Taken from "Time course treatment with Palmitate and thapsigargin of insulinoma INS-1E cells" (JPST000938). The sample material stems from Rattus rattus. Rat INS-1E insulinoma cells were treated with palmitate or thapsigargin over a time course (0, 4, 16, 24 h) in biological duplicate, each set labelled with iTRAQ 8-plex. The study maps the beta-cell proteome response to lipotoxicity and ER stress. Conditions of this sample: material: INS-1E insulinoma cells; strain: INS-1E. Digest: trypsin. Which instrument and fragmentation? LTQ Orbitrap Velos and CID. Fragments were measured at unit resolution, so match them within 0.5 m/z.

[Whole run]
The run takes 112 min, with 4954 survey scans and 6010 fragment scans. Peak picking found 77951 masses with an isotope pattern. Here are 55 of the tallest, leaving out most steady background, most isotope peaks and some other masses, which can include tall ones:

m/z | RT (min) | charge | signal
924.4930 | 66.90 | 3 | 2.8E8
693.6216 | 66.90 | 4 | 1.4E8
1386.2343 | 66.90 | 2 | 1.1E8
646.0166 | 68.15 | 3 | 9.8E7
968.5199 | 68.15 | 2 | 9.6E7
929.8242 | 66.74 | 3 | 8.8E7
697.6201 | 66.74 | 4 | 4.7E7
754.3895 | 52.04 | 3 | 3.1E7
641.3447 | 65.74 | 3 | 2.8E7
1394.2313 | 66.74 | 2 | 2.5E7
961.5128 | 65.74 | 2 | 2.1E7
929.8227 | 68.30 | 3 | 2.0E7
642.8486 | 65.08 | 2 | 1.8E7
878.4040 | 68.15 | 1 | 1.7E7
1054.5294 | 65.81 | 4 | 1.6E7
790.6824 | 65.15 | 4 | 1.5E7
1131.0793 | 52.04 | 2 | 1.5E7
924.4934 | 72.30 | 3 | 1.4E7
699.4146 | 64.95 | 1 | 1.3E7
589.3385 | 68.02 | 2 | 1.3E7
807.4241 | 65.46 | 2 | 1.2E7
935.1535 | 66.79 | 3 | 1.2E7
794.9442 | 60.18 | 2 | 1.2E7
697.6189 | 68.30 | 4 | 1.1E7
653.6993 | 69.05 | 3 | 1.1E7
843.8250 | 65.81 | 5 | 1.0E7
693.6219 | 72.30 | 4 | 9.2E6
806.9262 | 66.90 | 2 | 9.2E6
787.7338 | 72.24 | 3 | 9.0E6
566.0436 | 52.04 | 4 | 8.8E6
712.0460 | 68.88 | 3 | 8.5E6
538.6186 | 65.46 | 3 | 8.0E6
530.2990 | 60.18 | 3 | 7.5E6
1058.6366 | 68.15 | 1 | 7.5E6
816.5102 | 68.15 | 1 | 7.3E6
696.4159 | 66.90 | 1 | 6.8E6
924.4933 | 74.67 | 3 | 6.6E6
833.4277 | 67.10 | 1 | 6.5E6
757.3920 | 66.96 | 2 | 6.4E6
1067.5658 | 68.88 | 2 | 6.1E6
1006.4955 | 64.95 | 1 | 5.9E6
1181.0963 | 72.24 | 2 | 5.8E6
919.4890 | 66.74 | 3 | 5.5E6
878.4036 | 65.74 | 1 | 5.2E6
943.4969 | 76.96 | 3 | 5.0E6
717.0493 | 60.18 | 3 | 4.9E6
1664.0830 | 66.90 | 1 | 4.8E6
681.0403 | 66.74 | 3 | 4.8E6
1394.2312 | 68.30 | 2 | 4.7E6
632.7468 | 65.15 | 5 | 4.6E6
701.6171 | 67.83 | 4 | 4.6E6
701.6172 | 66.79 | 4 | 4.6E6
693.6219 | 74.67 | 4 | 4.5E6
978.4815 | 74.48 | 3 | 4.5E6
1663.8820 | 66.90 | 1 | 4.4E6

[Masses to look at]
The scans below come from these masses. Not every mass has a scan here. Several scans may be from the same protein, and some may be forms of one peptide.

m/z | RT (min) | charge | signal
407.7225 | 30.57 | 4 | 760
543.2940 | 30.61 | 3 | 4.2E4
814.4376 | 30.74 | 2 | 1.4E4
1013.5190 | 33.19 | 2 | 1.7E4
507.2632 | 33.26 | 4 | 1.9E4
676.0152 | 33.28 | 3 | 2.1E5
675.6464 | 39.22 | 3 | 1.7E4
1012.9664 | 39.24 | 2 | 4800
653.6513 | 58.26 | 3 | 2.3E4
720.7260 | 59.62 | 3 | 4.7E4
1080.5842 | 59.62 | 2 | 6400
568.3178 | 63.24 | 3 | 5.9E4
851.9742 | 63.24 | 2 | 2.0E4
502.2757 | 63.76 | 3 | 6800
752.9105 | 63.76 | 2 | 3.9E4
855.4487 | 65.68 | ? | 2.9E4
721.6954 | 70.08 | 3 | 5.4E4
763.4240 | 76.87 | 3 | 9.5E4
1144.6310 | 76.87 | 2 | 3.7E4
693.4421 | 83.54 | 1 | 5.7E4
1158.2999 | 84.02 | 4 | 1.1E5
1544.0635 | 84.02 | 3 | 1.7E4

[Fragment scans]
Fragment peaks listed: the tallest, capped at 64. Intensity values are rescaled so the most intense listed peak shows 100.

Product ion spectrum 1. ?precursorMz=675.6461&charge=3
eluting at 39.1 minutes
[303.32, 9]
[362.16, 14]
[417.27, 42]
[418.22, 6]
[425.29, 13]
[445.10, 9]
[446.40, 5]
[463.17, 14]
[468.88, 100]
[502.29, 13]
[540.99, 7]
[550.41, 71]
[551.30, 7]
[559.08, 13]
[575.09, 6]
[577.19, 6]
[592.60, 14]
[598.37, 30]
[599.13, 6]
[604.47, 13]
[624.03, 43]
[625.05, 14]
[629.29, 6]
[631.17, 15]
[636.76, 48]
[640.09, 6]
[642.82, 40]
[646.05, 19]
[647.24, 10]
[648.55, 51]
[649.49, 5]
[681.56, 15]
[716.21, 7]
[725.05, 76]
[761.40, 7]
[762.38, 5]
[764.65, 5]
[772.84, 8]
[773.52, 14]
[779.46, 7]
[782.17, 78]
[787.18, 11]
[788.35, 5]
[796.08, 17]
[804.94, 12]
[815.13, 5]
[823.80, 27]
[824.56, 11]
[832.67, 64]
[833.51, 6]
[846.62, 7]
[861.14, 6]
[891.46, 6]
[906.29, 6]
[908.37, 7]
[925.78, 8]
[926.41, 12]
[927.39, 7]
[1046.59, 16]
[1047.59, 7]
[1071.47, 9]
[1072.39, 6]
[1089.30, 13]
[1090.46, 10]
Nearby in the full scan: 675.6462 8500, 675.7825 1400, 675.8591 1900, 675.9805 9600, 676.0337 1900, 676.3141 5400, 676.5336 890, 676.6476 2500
Best hit: [Acetyl]-GDM[Oxidation]TNSDFYSK[iTRAQ8plex]NQR 0.99
Peak identities: 303.32 -> y2; 362.16 -> b3; 417.27 -> y3; 418.22 -> y3 iso1; 425.29 -> y4 2+; 445.10 -> b4-H2O; 463.17 -> b4; 468.88 -> y5 2+; 550.41 -> y6 2+; 559.08 -> b5-H2O; 577.19 -> b5; 604.47 -> y12 3+; 624.03 -> y7 2+; 642.82 -> y13 3+; 681.56 -> y8 2+; 725.05 -> y9 2+; 779.46 -> b7; 782.17 -> y10 2+; 796.08 -> b11-H2O 2+; 804.94 -> b11 2+; 832.67 -> y11 2+; 906.29 -> y12 2+; 908.37 -> b8-H2O; 926.41 -> b8; 927.39 -> b8 iso1; 1071.47 -> b9-H2O; 1089.30 -> b9; 1090.46 -> b9 iso1

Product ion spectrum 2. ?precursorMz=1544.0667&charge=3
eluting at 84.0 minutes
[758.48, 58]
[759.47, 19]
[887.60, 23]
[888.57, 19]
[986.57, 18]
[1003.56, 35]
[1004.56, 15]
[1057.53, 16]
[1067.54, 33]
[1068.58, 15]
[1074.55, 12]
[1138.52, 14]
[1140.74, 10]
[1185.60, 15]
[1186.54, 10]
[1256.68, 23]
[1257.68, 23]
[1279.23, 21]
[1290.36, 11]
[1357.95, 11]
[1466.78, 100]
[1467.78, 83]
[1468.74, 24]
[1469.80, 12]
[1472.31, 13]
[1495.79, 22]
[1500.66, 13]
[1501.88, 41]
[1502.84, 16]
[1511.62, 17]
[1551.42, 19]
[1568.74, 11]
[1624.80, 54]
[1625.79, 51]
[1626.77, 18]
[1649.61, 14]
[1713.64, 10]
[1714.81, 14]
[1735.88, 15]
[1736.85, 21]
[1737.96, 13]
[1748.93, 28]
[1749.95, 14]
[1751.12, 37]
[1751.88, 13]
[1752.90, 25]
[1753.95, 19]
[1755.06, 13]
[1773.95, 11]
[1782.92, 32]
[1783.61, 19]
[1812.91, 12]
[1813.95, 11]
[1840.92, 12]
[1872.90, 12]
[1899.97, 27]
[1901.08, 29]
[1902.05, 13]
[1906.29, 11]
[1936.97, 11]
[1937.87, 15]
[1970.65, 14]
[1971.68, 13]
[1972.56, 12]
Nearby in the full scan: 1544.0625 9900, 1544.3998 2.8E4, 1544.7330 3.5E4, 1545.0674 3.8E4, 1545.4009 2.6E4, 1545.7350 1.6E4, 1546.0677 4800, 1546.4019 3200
Best hit: [iTRAQ8plex]-EM[Oxidation]QENDASM[Oxidation]QNVVFDYLHATAFQGTPLAQAVEGPSENVR 0.90
Peak identities: 758.48 -> y7; 759.47 -> y7 iso1; 887.60 -> y8; 986.57 -> y9; 1057.53 -> y10; 1067.54 -> b6; 1068.58 -> b6 iso1; 1138.52 -> b7; 1140.74 -> y22 2+; 1185.60 -> y11; 1186.54 -> y11 iso1; 1256.68 -> y12; 1257.68 -> y12 iso1; 1466.78 -> y14; 1467.78 -> y14 iso1; 1500.66 -> b10; 1624.80 -> y16; 1625.79 -> y16 iso1; 1735.88 -> y17-NH3; 1752.90 -> y17; 1753.95 -> y17 iso1; 1812.91 -> b13; 1813.95 -> b13 iso1; 1899.97 -> y18; 1901.08 -> y18 iso1; 1936.97 -> b32 2+

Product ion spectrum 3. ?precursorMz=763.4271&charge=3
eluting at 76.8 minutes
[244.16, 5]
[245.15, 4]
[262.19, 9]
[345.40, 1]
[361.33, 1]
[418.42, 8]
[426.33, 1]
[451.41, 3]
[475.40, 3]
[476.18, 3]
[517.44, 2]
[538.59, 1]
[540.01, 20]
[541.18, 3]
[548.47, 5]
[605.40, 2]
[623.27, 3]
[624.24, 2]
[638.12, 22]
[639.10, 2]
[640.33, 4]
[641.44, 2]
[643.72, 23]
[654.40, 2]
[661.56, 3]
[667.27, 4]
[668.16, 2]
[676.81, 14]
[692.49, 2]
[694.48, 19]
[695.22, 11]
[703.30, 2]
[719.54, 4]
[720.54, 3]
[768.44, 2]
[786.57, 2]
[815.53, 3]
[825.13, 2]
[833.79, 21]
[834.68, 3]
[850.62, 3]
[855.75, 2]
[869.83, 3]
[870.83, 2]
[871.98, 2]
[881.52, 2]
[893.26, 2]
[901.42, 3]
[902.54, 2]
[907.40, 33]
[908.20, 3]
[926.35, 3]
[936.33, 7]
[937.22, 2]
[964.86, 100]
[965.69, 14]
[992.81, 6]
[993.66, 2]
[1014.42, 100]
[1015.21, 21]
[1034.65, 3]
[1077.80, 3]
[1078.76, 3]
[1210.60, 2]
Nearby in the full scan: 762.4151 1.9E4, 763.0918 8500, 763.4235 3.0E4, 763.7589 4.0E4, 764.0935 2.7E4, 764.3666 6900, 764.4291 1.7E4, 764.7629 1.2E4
Best hit: [iTRAQ8plex]-IVK[iTRAQ8plex]EPVIDYFDVQD 0.99
Peak identities: 244.16 -> y2-H2O; 262.19 -> y2; 418.42 -> b1; 475.40 -> b3 2+; 476.18 -> y4; 517.44 -> b2; 540.01 -> b4 2+; 623.27 -> y5; 638.12 -> b6 2+; 694.48 -> b7 2+; 833.79 -> b9 2+; 901.42 -> y7; 902.54 -> y7 iso1; 907.40 -> b10 2+; 936.33 -> y13 2+; 964.86 -> b11 2+; 1014.42 -> y8 or b12 2+; 1078.76 -> b4; 1210.60 -> y10

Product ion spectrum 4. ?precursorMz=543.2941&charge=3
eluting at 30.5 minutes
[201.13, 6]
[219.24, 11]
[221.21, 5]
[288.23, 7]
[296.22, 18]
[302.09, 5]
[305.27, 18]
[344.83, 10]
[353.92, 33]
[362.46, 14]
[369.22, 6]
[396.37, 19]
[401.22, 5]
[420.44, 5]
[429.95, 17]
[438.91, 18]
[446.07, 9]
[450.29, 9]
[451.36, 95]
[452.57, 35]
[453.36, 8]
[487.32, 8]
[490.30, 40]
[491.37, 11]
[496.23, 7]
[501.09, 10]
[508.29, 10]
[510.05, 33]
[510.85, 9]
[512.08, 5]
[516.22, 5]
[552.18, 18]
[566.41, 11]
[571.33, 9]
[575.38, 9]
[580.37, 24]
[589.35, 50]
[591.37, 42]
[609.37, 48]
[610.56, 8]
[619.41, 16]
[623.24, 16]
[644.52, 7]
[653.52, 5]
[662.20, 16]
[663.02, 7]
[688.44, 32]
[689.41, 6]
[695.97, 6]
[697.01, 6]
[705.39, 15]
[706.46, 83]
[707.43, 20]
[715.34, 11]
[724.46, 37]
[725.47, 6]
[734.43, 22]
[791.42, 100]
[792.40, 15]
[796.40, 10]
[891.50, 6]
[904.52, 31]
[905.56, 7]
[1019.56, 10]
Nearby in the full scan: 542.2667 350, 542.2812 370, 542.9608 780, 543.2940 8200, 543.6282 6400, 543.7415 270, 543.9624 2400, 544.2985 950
Best hit: [iTRAQ8plex]-GQEN[Deamidated]GLDGTK[iTRAQ8plex] 0.98
Peak identities: 305.27 -> y3 2+; 396.37 -> b5 2+; 438.91 -> y6-H2O 2+; 451.36 -> y1; 490.30 -> b2; 491.37 -> b2 iso1; 510.05 -> b7 2+; 580.37 -> b9-H2O 2+; 589.35 -> b9 2+; 591.37 -> a3; 609.37 -> y3; 610.56 -> y3 iso1; 619.41 -> b3; 706.46 -> y4-H2O or a4; 724.46 -> y4; 725.47 -> y4 iso1; 734.43 -> b4; 791.42 -> b5; 792.40 -> b5 iso1; 904.52 -> b6; 905.56 -> b6 iso1; 1019.56 -> b7

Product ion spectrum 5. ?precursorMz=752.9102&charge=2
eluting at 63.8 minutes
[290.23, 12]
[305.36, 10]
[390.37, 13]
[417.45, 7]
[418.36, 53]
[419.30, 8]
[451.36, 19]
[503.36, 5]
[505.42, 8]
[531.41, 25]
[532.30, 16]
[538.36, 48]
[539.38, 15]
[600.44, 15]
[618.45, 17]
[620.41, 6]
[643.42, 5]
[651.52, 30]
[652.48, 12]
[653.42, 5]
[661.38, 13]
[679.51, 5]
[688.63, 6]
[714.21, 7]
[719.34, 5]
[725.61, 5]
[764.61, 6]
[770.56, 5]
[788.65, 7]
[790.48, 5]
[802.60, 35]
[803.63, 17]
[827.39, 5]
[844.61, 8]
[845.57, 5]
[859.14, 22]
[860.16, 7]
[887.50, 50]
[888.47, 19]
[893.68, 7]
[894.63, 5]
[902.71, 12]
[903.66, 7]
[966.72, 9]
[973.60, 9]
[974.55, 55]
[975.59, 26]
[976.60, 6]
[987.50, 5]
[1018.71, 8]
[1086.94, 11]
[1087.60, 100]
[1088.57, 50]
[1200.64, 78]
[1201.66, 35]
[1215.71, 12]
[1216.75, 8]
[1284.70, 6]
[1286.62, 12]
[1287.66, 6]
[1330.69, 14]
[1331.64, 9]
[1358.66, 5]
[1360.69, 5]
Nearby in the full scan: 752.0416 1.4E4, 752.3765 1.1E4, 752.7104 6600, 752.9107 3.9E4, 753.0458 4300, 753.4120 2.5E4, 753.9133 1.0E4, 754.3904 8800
Best hit: [iTRAQ8plex]-ILSPEELEDR 0.99
Peak identities: 290.23 -> y2; 390.37 -> a1; 418.36 -> b1; 419.30 -> y3; 503.36 -> a2; 531.41 -> b2; 532.30 -> y4; 600.44 -> b3-H2O; 618.45 -> b3; 643.42 -> y5-H2O; 661.38 -> y5; 790.48 -> y6; 844.61 -> b5; 845.57 -> b5 iso1; 887.50 -> y7; 888.47 -> y7 iso1; 973.60 -> b6; 974.55 -> y8; 975.59 -> y8 iso1; 1087.60 -> y9; 1088.57 -> y9 iso1; 1215.71 -> b8; 1216.75 -> b8 iso1; 1330.69 -> b9; 1331.64 -> b9 iso1

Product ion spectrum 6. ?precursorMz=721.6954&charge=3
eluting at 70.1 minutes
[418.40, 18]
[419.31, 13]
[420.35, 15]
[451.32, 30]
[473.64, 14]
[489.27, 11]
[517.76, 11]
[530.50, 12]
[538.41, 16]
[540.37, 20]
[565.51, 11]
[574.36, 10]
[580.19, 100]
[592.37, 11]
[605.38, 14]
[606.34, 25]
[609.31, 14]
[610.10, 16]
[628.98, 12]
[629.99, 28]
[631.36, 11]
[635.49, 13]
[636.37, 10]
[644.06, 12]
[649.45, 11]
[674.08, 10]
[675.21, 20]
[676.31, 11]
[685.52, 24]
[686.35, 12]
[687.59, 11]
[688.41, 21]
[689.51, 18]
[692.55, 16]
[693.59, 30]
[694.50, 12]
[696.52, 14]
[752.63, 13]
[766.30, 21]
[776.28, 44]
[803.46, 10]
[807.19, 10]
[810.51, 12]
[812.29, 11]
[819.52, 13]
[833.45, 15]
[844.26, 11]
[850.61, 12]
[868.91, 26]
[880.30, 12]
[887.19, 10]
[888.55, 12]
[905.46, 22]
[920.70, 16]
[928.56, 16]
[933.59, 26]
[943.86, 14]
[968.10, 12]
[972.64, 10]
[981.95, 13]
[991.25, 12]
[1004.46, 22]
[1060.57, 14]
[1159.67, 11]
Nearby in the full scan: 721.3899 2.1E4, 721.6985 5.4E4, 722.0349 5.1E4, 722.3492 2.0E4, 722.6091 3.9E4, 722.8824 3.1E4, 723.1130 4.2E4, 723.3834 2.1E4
Best hit: unknown

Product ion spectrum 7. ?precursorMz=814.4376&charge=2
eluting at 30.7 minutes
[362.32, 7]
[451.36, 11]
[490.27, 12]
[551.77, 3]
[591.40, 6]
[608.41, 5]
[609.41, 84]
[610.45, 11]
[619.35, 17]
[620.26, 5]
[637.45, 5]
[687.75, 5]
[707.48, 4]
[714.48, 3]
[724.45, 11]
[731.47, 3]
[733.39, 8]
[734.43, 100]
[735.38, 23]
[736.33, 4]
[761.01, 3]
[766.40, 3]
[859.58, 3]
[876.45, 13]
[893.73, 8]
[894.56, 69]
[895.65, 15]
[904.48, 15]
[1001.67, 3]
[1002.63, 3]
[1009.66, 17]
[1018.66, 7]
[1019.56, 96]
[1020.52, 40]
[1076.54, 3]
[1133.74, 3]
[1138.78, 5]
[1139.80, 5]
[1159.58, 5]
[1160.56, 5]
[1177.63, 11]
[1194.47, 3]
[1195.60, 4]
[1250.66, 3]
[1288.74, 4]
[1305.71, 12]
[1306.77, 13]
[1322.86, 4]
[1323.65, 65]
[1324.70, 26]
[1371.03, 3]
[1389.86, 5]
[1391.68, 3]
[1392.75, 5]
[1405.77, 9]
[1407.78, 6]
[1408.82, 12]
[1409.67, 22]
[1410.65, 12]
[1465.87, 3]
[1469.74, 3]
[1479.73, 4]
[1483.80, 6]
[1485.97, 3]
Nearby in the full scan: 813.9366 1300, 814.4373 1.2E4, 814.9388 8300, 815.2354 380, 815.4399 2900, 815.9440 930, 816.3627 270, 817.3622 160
Same neutral mass as scan 4, at another charge and at about the same time. The peaks in common include scan 4's b2, b3, b4, b6, b7, y1, y3 and y4.
Best hit: [iTRAQ8plex]-GQEN[Deamidated]GLDGTK[iTRAQ8plex] 0.99
Peak identities: 362.32 -> b1; 451.36 -> y1; 490.27 -> b2; 609.41 -> y3; 610.45 -> y3 iso1; 619.35 -> b3; 620.26 -> b3 iso1; 707.48 -> y4-NH3; 724.45 -> y4; 734.43 -> b4; 735.38 -> b4 iso1; 876.45 -> y6-H2O or a6; 894.56 -> y6; 895.65 -> y6 iso1; 904.48 -> b6; 1001.67 -> b7-H2O; 1009.66 -> y7; 1019.56 -> b7; 1020.52 -> b7 iso1; 1076.54 -> b8; 1159.58 -> b9-H2O; 1160.56 -> b9-NH3; 1177.63 -> b9

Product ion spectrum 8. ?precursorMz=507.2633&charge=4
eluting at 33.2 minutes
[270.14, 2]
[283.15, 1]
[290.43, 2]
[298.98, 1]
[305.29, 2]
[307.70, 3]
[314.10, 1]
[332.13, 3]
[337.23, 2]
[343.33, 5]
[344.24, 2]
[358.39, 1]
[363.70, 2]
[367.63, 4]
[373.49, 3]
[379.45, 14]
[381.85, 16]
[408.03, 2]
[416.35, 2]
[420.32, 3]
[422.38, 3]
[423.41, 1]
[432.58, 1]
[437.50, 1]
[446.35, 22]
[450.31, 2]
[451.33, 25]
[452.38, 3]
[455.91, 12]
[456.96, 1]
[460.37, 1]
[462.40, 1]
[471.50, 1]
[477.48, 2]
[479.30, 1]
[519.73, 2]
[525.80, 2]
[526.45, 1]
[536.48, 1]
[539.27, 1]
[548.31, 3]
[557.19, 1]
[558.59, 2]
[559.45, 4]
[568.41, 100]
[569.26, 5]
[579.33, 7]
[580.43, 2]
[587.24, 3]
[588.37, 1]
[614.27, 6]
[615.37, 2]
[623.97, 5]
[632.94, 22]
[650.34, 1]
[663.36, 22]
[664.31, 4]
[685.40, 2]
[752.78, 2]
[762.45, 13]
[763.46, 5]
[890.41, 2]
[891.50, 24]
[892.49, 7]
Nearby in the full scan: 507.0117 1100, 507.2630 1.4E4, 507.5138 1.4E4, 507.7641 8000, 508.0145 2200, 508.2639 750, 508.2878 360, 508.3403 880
Best hit: [iTRAQ8plex]-DQDVEPGAPSM[Oxidation]GAK[iTRAQ8plex] 0.99
Peak identities: 381.85 -> b4 2+; 420.32 -> b1; 446.35 -> b5 2+; 451.33 -> y1; 452.38 -> y1 iso1; 455.91 -> y6 2+; 548.31 -> b2; 568.41 -> y9 2+; 579.33 -> y3; 580.43 -> y3 iso1; 623.97 -> y10-H2O 2+; 632.94 -> y10 2+; 663.36 -> b3; 664.31 -> b3 iso1; 762.45 -> b4; 763.46 -> b4 iso1; 891.50 -> b5

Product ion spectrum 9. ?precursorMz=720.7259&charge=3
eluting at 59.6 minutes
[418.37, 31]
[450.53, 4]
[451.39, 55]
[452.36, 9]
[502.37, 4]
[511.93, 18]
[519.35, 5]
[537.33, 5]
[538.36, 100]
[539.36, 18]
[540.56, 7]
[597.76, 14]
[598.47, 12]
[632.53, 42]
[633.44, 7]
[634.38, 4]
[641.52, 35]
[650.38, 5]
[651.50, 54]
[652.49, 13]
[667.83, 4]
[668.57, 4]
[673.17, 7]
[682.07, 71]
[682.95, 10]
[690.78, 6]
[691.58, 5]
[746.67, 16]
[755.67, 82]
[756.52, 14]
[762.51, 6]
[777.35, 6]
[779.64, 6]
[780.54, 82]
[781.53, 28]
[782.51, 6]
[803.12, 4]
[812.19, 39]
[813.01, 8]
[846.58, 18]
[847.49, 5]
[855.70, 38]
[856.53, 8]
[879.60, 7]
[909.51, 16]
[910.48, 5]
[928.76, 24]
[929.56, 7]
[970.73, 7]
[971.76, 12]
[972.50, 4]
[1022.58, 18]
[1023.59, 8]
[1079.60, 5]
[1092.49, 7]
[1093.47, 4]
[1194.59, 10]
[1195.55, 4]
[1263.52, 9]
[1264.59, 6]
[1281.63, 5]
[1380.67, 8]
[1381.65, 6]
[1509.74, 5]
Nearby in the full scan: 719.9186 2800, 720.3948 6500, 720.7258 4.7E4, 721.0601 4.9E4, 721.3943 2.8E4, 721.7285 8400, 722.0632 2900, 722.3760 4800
Best hit: [iTRAQ8plex]-ITDM[Oxidation]QLGDSVEISK[iTRAQ8plex] 0.99
Peak identities: 418.37 -> b1; 451.39 -> y1; 452.36 -> y1 iso1; 511.93 -> b6 2+; 519.35 -> b2; 538.36 -> y2; 539.36 -> y2 iso1; 597.76 -> b8 2+; 632.53 -> b9-H2O 2+; 641.52 -> b9 2+; 651.50 -> y3; 652.49 -> y3 iso1; 682.07 -> b10-H2O 2+; 746.67 -> b11-H2O 2+; 755.67 -> b11 2+; 762.51 -> y4-H2O; 780.54 -> y4; 803.12 -> b12-H2O 2+; 812.19 -> b12 2+; 846.58 -> b13-H2O 2+; 855.70 -> b13 2+; 879.60 -> y5; 909.51 -> b5; 910.48 -> b5 iso1; 1022.58 -> b6; 1023.59 -> b6 iso1; 1079.60 -> b7; 1194.59 -> b8; 1195.55 -> b8 iso1; 1281.63 -> b9; 1380.67 -> b10; 1381.65 -> b10 iso1; 1509.74 -> b11

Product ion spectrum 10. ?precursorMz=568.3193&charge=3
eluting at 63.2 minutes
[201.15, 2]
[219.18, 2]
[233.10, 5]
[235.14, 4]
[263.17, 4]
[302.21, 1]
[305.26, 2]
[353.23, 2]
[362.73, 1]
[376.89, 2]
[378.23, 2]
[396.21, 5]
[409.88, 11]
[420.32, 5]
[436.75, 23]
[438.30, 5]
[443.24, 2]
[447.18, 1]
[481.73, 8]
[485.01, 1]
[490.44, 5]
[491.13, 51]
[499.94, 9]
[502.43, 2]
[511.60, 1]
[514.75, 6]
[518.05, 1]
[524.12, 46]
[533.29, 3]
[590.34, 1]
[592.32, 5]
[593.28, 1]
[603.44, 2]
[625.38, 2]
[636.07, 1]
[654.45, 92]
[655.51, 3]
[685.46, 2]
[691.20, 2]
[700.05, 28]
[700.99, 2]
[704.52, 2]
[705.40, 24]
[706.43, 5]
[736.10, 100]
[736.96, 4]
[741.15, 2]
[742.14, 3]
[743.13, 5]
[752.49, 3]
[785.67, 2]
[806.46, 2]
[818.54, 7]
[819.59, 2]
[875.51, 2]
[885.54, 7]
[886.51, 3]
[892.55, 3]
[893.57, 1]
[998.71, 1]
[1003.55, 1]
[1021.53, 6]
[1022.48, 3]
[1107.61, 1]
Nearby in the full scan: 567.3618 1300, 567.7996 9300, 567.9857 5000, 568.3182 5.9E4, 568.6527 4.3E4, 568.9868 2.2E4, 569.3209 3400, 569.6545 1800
Best hit: [iTRAQ8plex]-DGDILGK[iTRAQ8plex]YVD 0.99
Peak identities: 233.10 -> y2; 378.23 -> y3-H2O; 396.21 -> y3; 409.88 -> b5 2+; 420.32 -> b1; 438.30 -> b6 2+; 499.94 -> y6 2+; 592.32 -> b3; 593.28 -> b3 iso1; 654.45 -> b7 2+; 705.40 -> b4; 706.43 -> b4 iso1; 736.10 -> b8 2+; 785.67 -> b9 2+; 818.54 -> b5; 819.59 -> b5 iso1; 875.51 -> b6; 885.54 -> y5; 886.51 -> y5 iso1

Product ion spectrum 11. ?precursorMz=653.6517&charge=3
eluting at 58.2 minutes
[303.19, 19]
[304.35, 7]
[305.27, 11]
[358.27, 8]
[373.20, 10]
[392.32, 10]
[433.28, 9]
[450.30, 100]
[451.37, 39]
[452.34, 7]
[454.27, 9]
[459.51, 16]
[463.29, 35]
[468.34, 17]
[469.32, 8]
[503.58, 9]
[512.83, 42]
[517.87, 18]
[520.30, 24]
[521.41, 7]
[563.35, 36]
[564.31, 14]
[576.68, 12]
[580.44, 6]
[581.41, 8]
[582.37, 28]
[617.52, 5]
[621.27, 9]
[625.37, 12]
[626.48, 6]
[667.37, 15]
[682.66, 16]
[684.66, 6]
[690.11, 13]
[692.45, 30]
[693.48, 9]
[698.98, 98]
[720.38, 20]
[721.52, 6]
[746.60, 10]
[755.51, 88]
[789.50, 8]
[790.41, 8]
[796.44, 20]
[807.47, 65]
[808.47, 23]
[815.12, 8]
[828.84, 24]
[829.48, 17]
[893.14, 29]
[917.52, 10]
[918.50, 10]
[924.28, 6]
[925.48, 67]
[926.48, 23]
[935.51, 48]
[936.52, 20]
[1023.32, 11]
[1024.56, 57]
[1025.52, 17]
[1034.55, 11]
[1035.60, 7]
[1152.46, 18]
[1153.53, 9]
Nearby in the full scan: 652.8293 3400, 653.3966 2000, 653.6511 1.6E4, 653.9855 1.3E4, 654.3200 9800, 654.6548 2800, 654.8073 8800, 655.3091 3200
Best hit: [iTRAQ8plex]-SQM[Oxidation]EEVQDELFQR 0.99
Peak identities: 303.19 -> y2; 392.32 -> b1; 433.28 -> y3-NH3; 450.30 -> y3; 451.37 -> y3 iso1; 463.29 -> b5 2+; 468.34 -> y7 2+; 512.83 -> b6 2+; 517.87 -> y8 2+; 520.30 -> b2; 521.41 -> b2 iso1; 563.35 -> y4; 564.31 -> y4 iso1; 576.68 -> b7 2+; 582.37 -> y9 2+; 625.37 -> b8-H2O 2+; 667.37 -> b3; 690.11 -> b9-H2O 2+; 692.45 -> y5; 693.48 -> y5 iso1; 698.98 -> b9 2+; 720.38 -> y11 2+; 746.60 -> b10-H2O 2+; 755.51 -> b10 2+; 789.50 -> y6-H2O; 790.41 -> y6-NH3; 796.44 -> b4; 807.47 -> y6; 808.47 -> y6 iso1; 828.84 -> b11 2+; 893.14 -> b12 2+; 917.52 -> y7-H2O; 918.50 -> y7-NH3; 925.48 -> b5; 926.48 -> b5 iso1; 935.51 -> y7; 936.52 -> y7 iso1; 1024.56 -> b6; 1025.52 -> b6 iso1; 1034.55 -> y8; 1035.60 -> y8 iso1; 1152.46 -> b7; 1153.53 -> b7 iso1

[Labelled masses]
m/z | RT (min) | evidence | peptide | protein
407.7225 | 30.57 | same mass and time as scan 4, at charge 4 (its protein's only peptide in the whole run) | [iTRAQ8plex]-GQEN[Deamidated]GLDGTK[iTRAQ8plex] | Ubap2l (rests on one peptide)
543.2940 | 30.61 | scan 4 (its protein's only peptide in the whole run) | [iTRAQ8plex]-GQEN[Deamidated]GLDGTK[iTRAQ8plex] | Ubap2l (rests on one peptide)
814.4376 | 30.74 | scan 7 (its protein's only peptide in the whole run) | [iTRAQ8plex]-GQEN[Deamidated]GLDGTK[iTRAQ8plex] | Ubap2l (rests on one peptide)
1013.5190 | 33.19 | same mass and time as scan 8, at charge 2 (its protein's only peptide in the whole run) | [iTRAQ8plex]-DQDVEPGAPSM[Oxidation]GAK[iTRAQ8plex] | Eprs1 (rests on one peptide)
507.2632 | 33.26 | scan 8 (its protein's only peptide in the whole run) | [iTRAQ8plex]-DQDVEPGAPSM[Oxidation]GAK[iTRAQ8plex] | Eprs1 (rests on one peptide)
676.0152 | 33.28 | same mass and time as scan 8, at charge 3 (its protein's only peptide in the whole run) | [iTRAQ8plex]-DQDVEPGAPSM[Oxidation]GAK[iTRAQ8plex] | Eprs1 (rests on one peptide)
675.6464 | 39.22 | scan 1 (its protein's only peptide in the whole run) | [Acetyl]-GDM[Oxidation]TNSDFYSK[iTRAQ8plex]NQR | Atp2b2 (rests on one peptide)
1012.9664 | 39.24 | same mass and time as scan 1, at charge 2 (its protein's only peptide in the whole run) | [Acetyl]-GDM[Oxidation]TNSDFYSK[iTRAQ8plex]NQR | Atp2b2 (rests on one peptide)
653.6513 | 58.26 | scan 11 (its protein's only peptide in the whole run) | [iTRAQ8plex]-SQM[Oxidation]EEVQDELFQR | Eps8 (rests on one peptide)
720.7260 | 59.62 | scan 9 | [iTRAQ8plex]-ITDM[Oxidation]QLGDSVEISK[iTRAQ8plex] | Nfx1
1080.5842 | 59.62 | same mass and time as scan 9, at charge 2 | [iTRAQ8plex]-ITDM[Oxidation]QLGDSVEISK[iTRAQ8plex] | Nfx1
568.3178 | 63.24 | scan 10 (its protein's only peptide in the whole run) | [iTRAQ8plex]-DGDILGK[iTRAQ8plex]YVD | Hspe1 (rests on one peptide)
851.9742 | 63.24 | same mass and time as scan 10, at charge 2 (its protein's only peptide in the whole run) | [iTRAQ8plex]-DGDILGK[iTRAQ8plex]YVD | Hspe1 (rests on one peptide)
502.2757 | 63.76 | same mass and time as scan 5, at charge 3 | [iTRAQ8plex]-ILSPEELEDR | Chd1l
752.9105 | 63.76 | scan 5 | [iTRAQ8plex]-ILSPEELEDR | Chd1l
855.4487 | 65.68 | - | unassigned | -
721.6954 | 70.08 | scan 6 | unassigned | -
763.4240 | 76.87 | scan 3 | [iTRAQ8plex]-IVK[iTRAQ8plex]EPVIDYFDVQD | Nfx1
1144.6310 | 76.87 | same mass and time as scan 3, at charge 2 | [iTRAQ8plex]-IVK[iTRAQ8plex]EPVIDYFDVQD | Nfx1
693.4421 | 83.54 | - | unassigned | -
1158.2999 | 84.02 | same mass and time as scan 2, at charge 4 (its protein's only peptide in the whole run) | [iTRAQ8plex]-EM[Oxidation]QENDASM[Oxidation]QNVVFDYLHATAFQGTPLAQAVEGPSENVR | Uqcrc1 (rests on one peptide)
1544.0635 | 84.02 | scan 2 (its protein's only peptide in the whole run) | [iTRAQ8plex]-EM[Oxidation]QENDASM[Oxidation]QNVVFDYLHATAFQGTPLAQAVEGPSENVR | Uqcrc1 (rests on one peptide)

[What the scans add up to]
- Scans 3 and 9: 2 peptides of Transcriptional repressor NF-X1 (Nfx1, D4AE50, Rattus norvegicus). These scans cover residues 914-927 and 1101-1114 of its 1114 residues.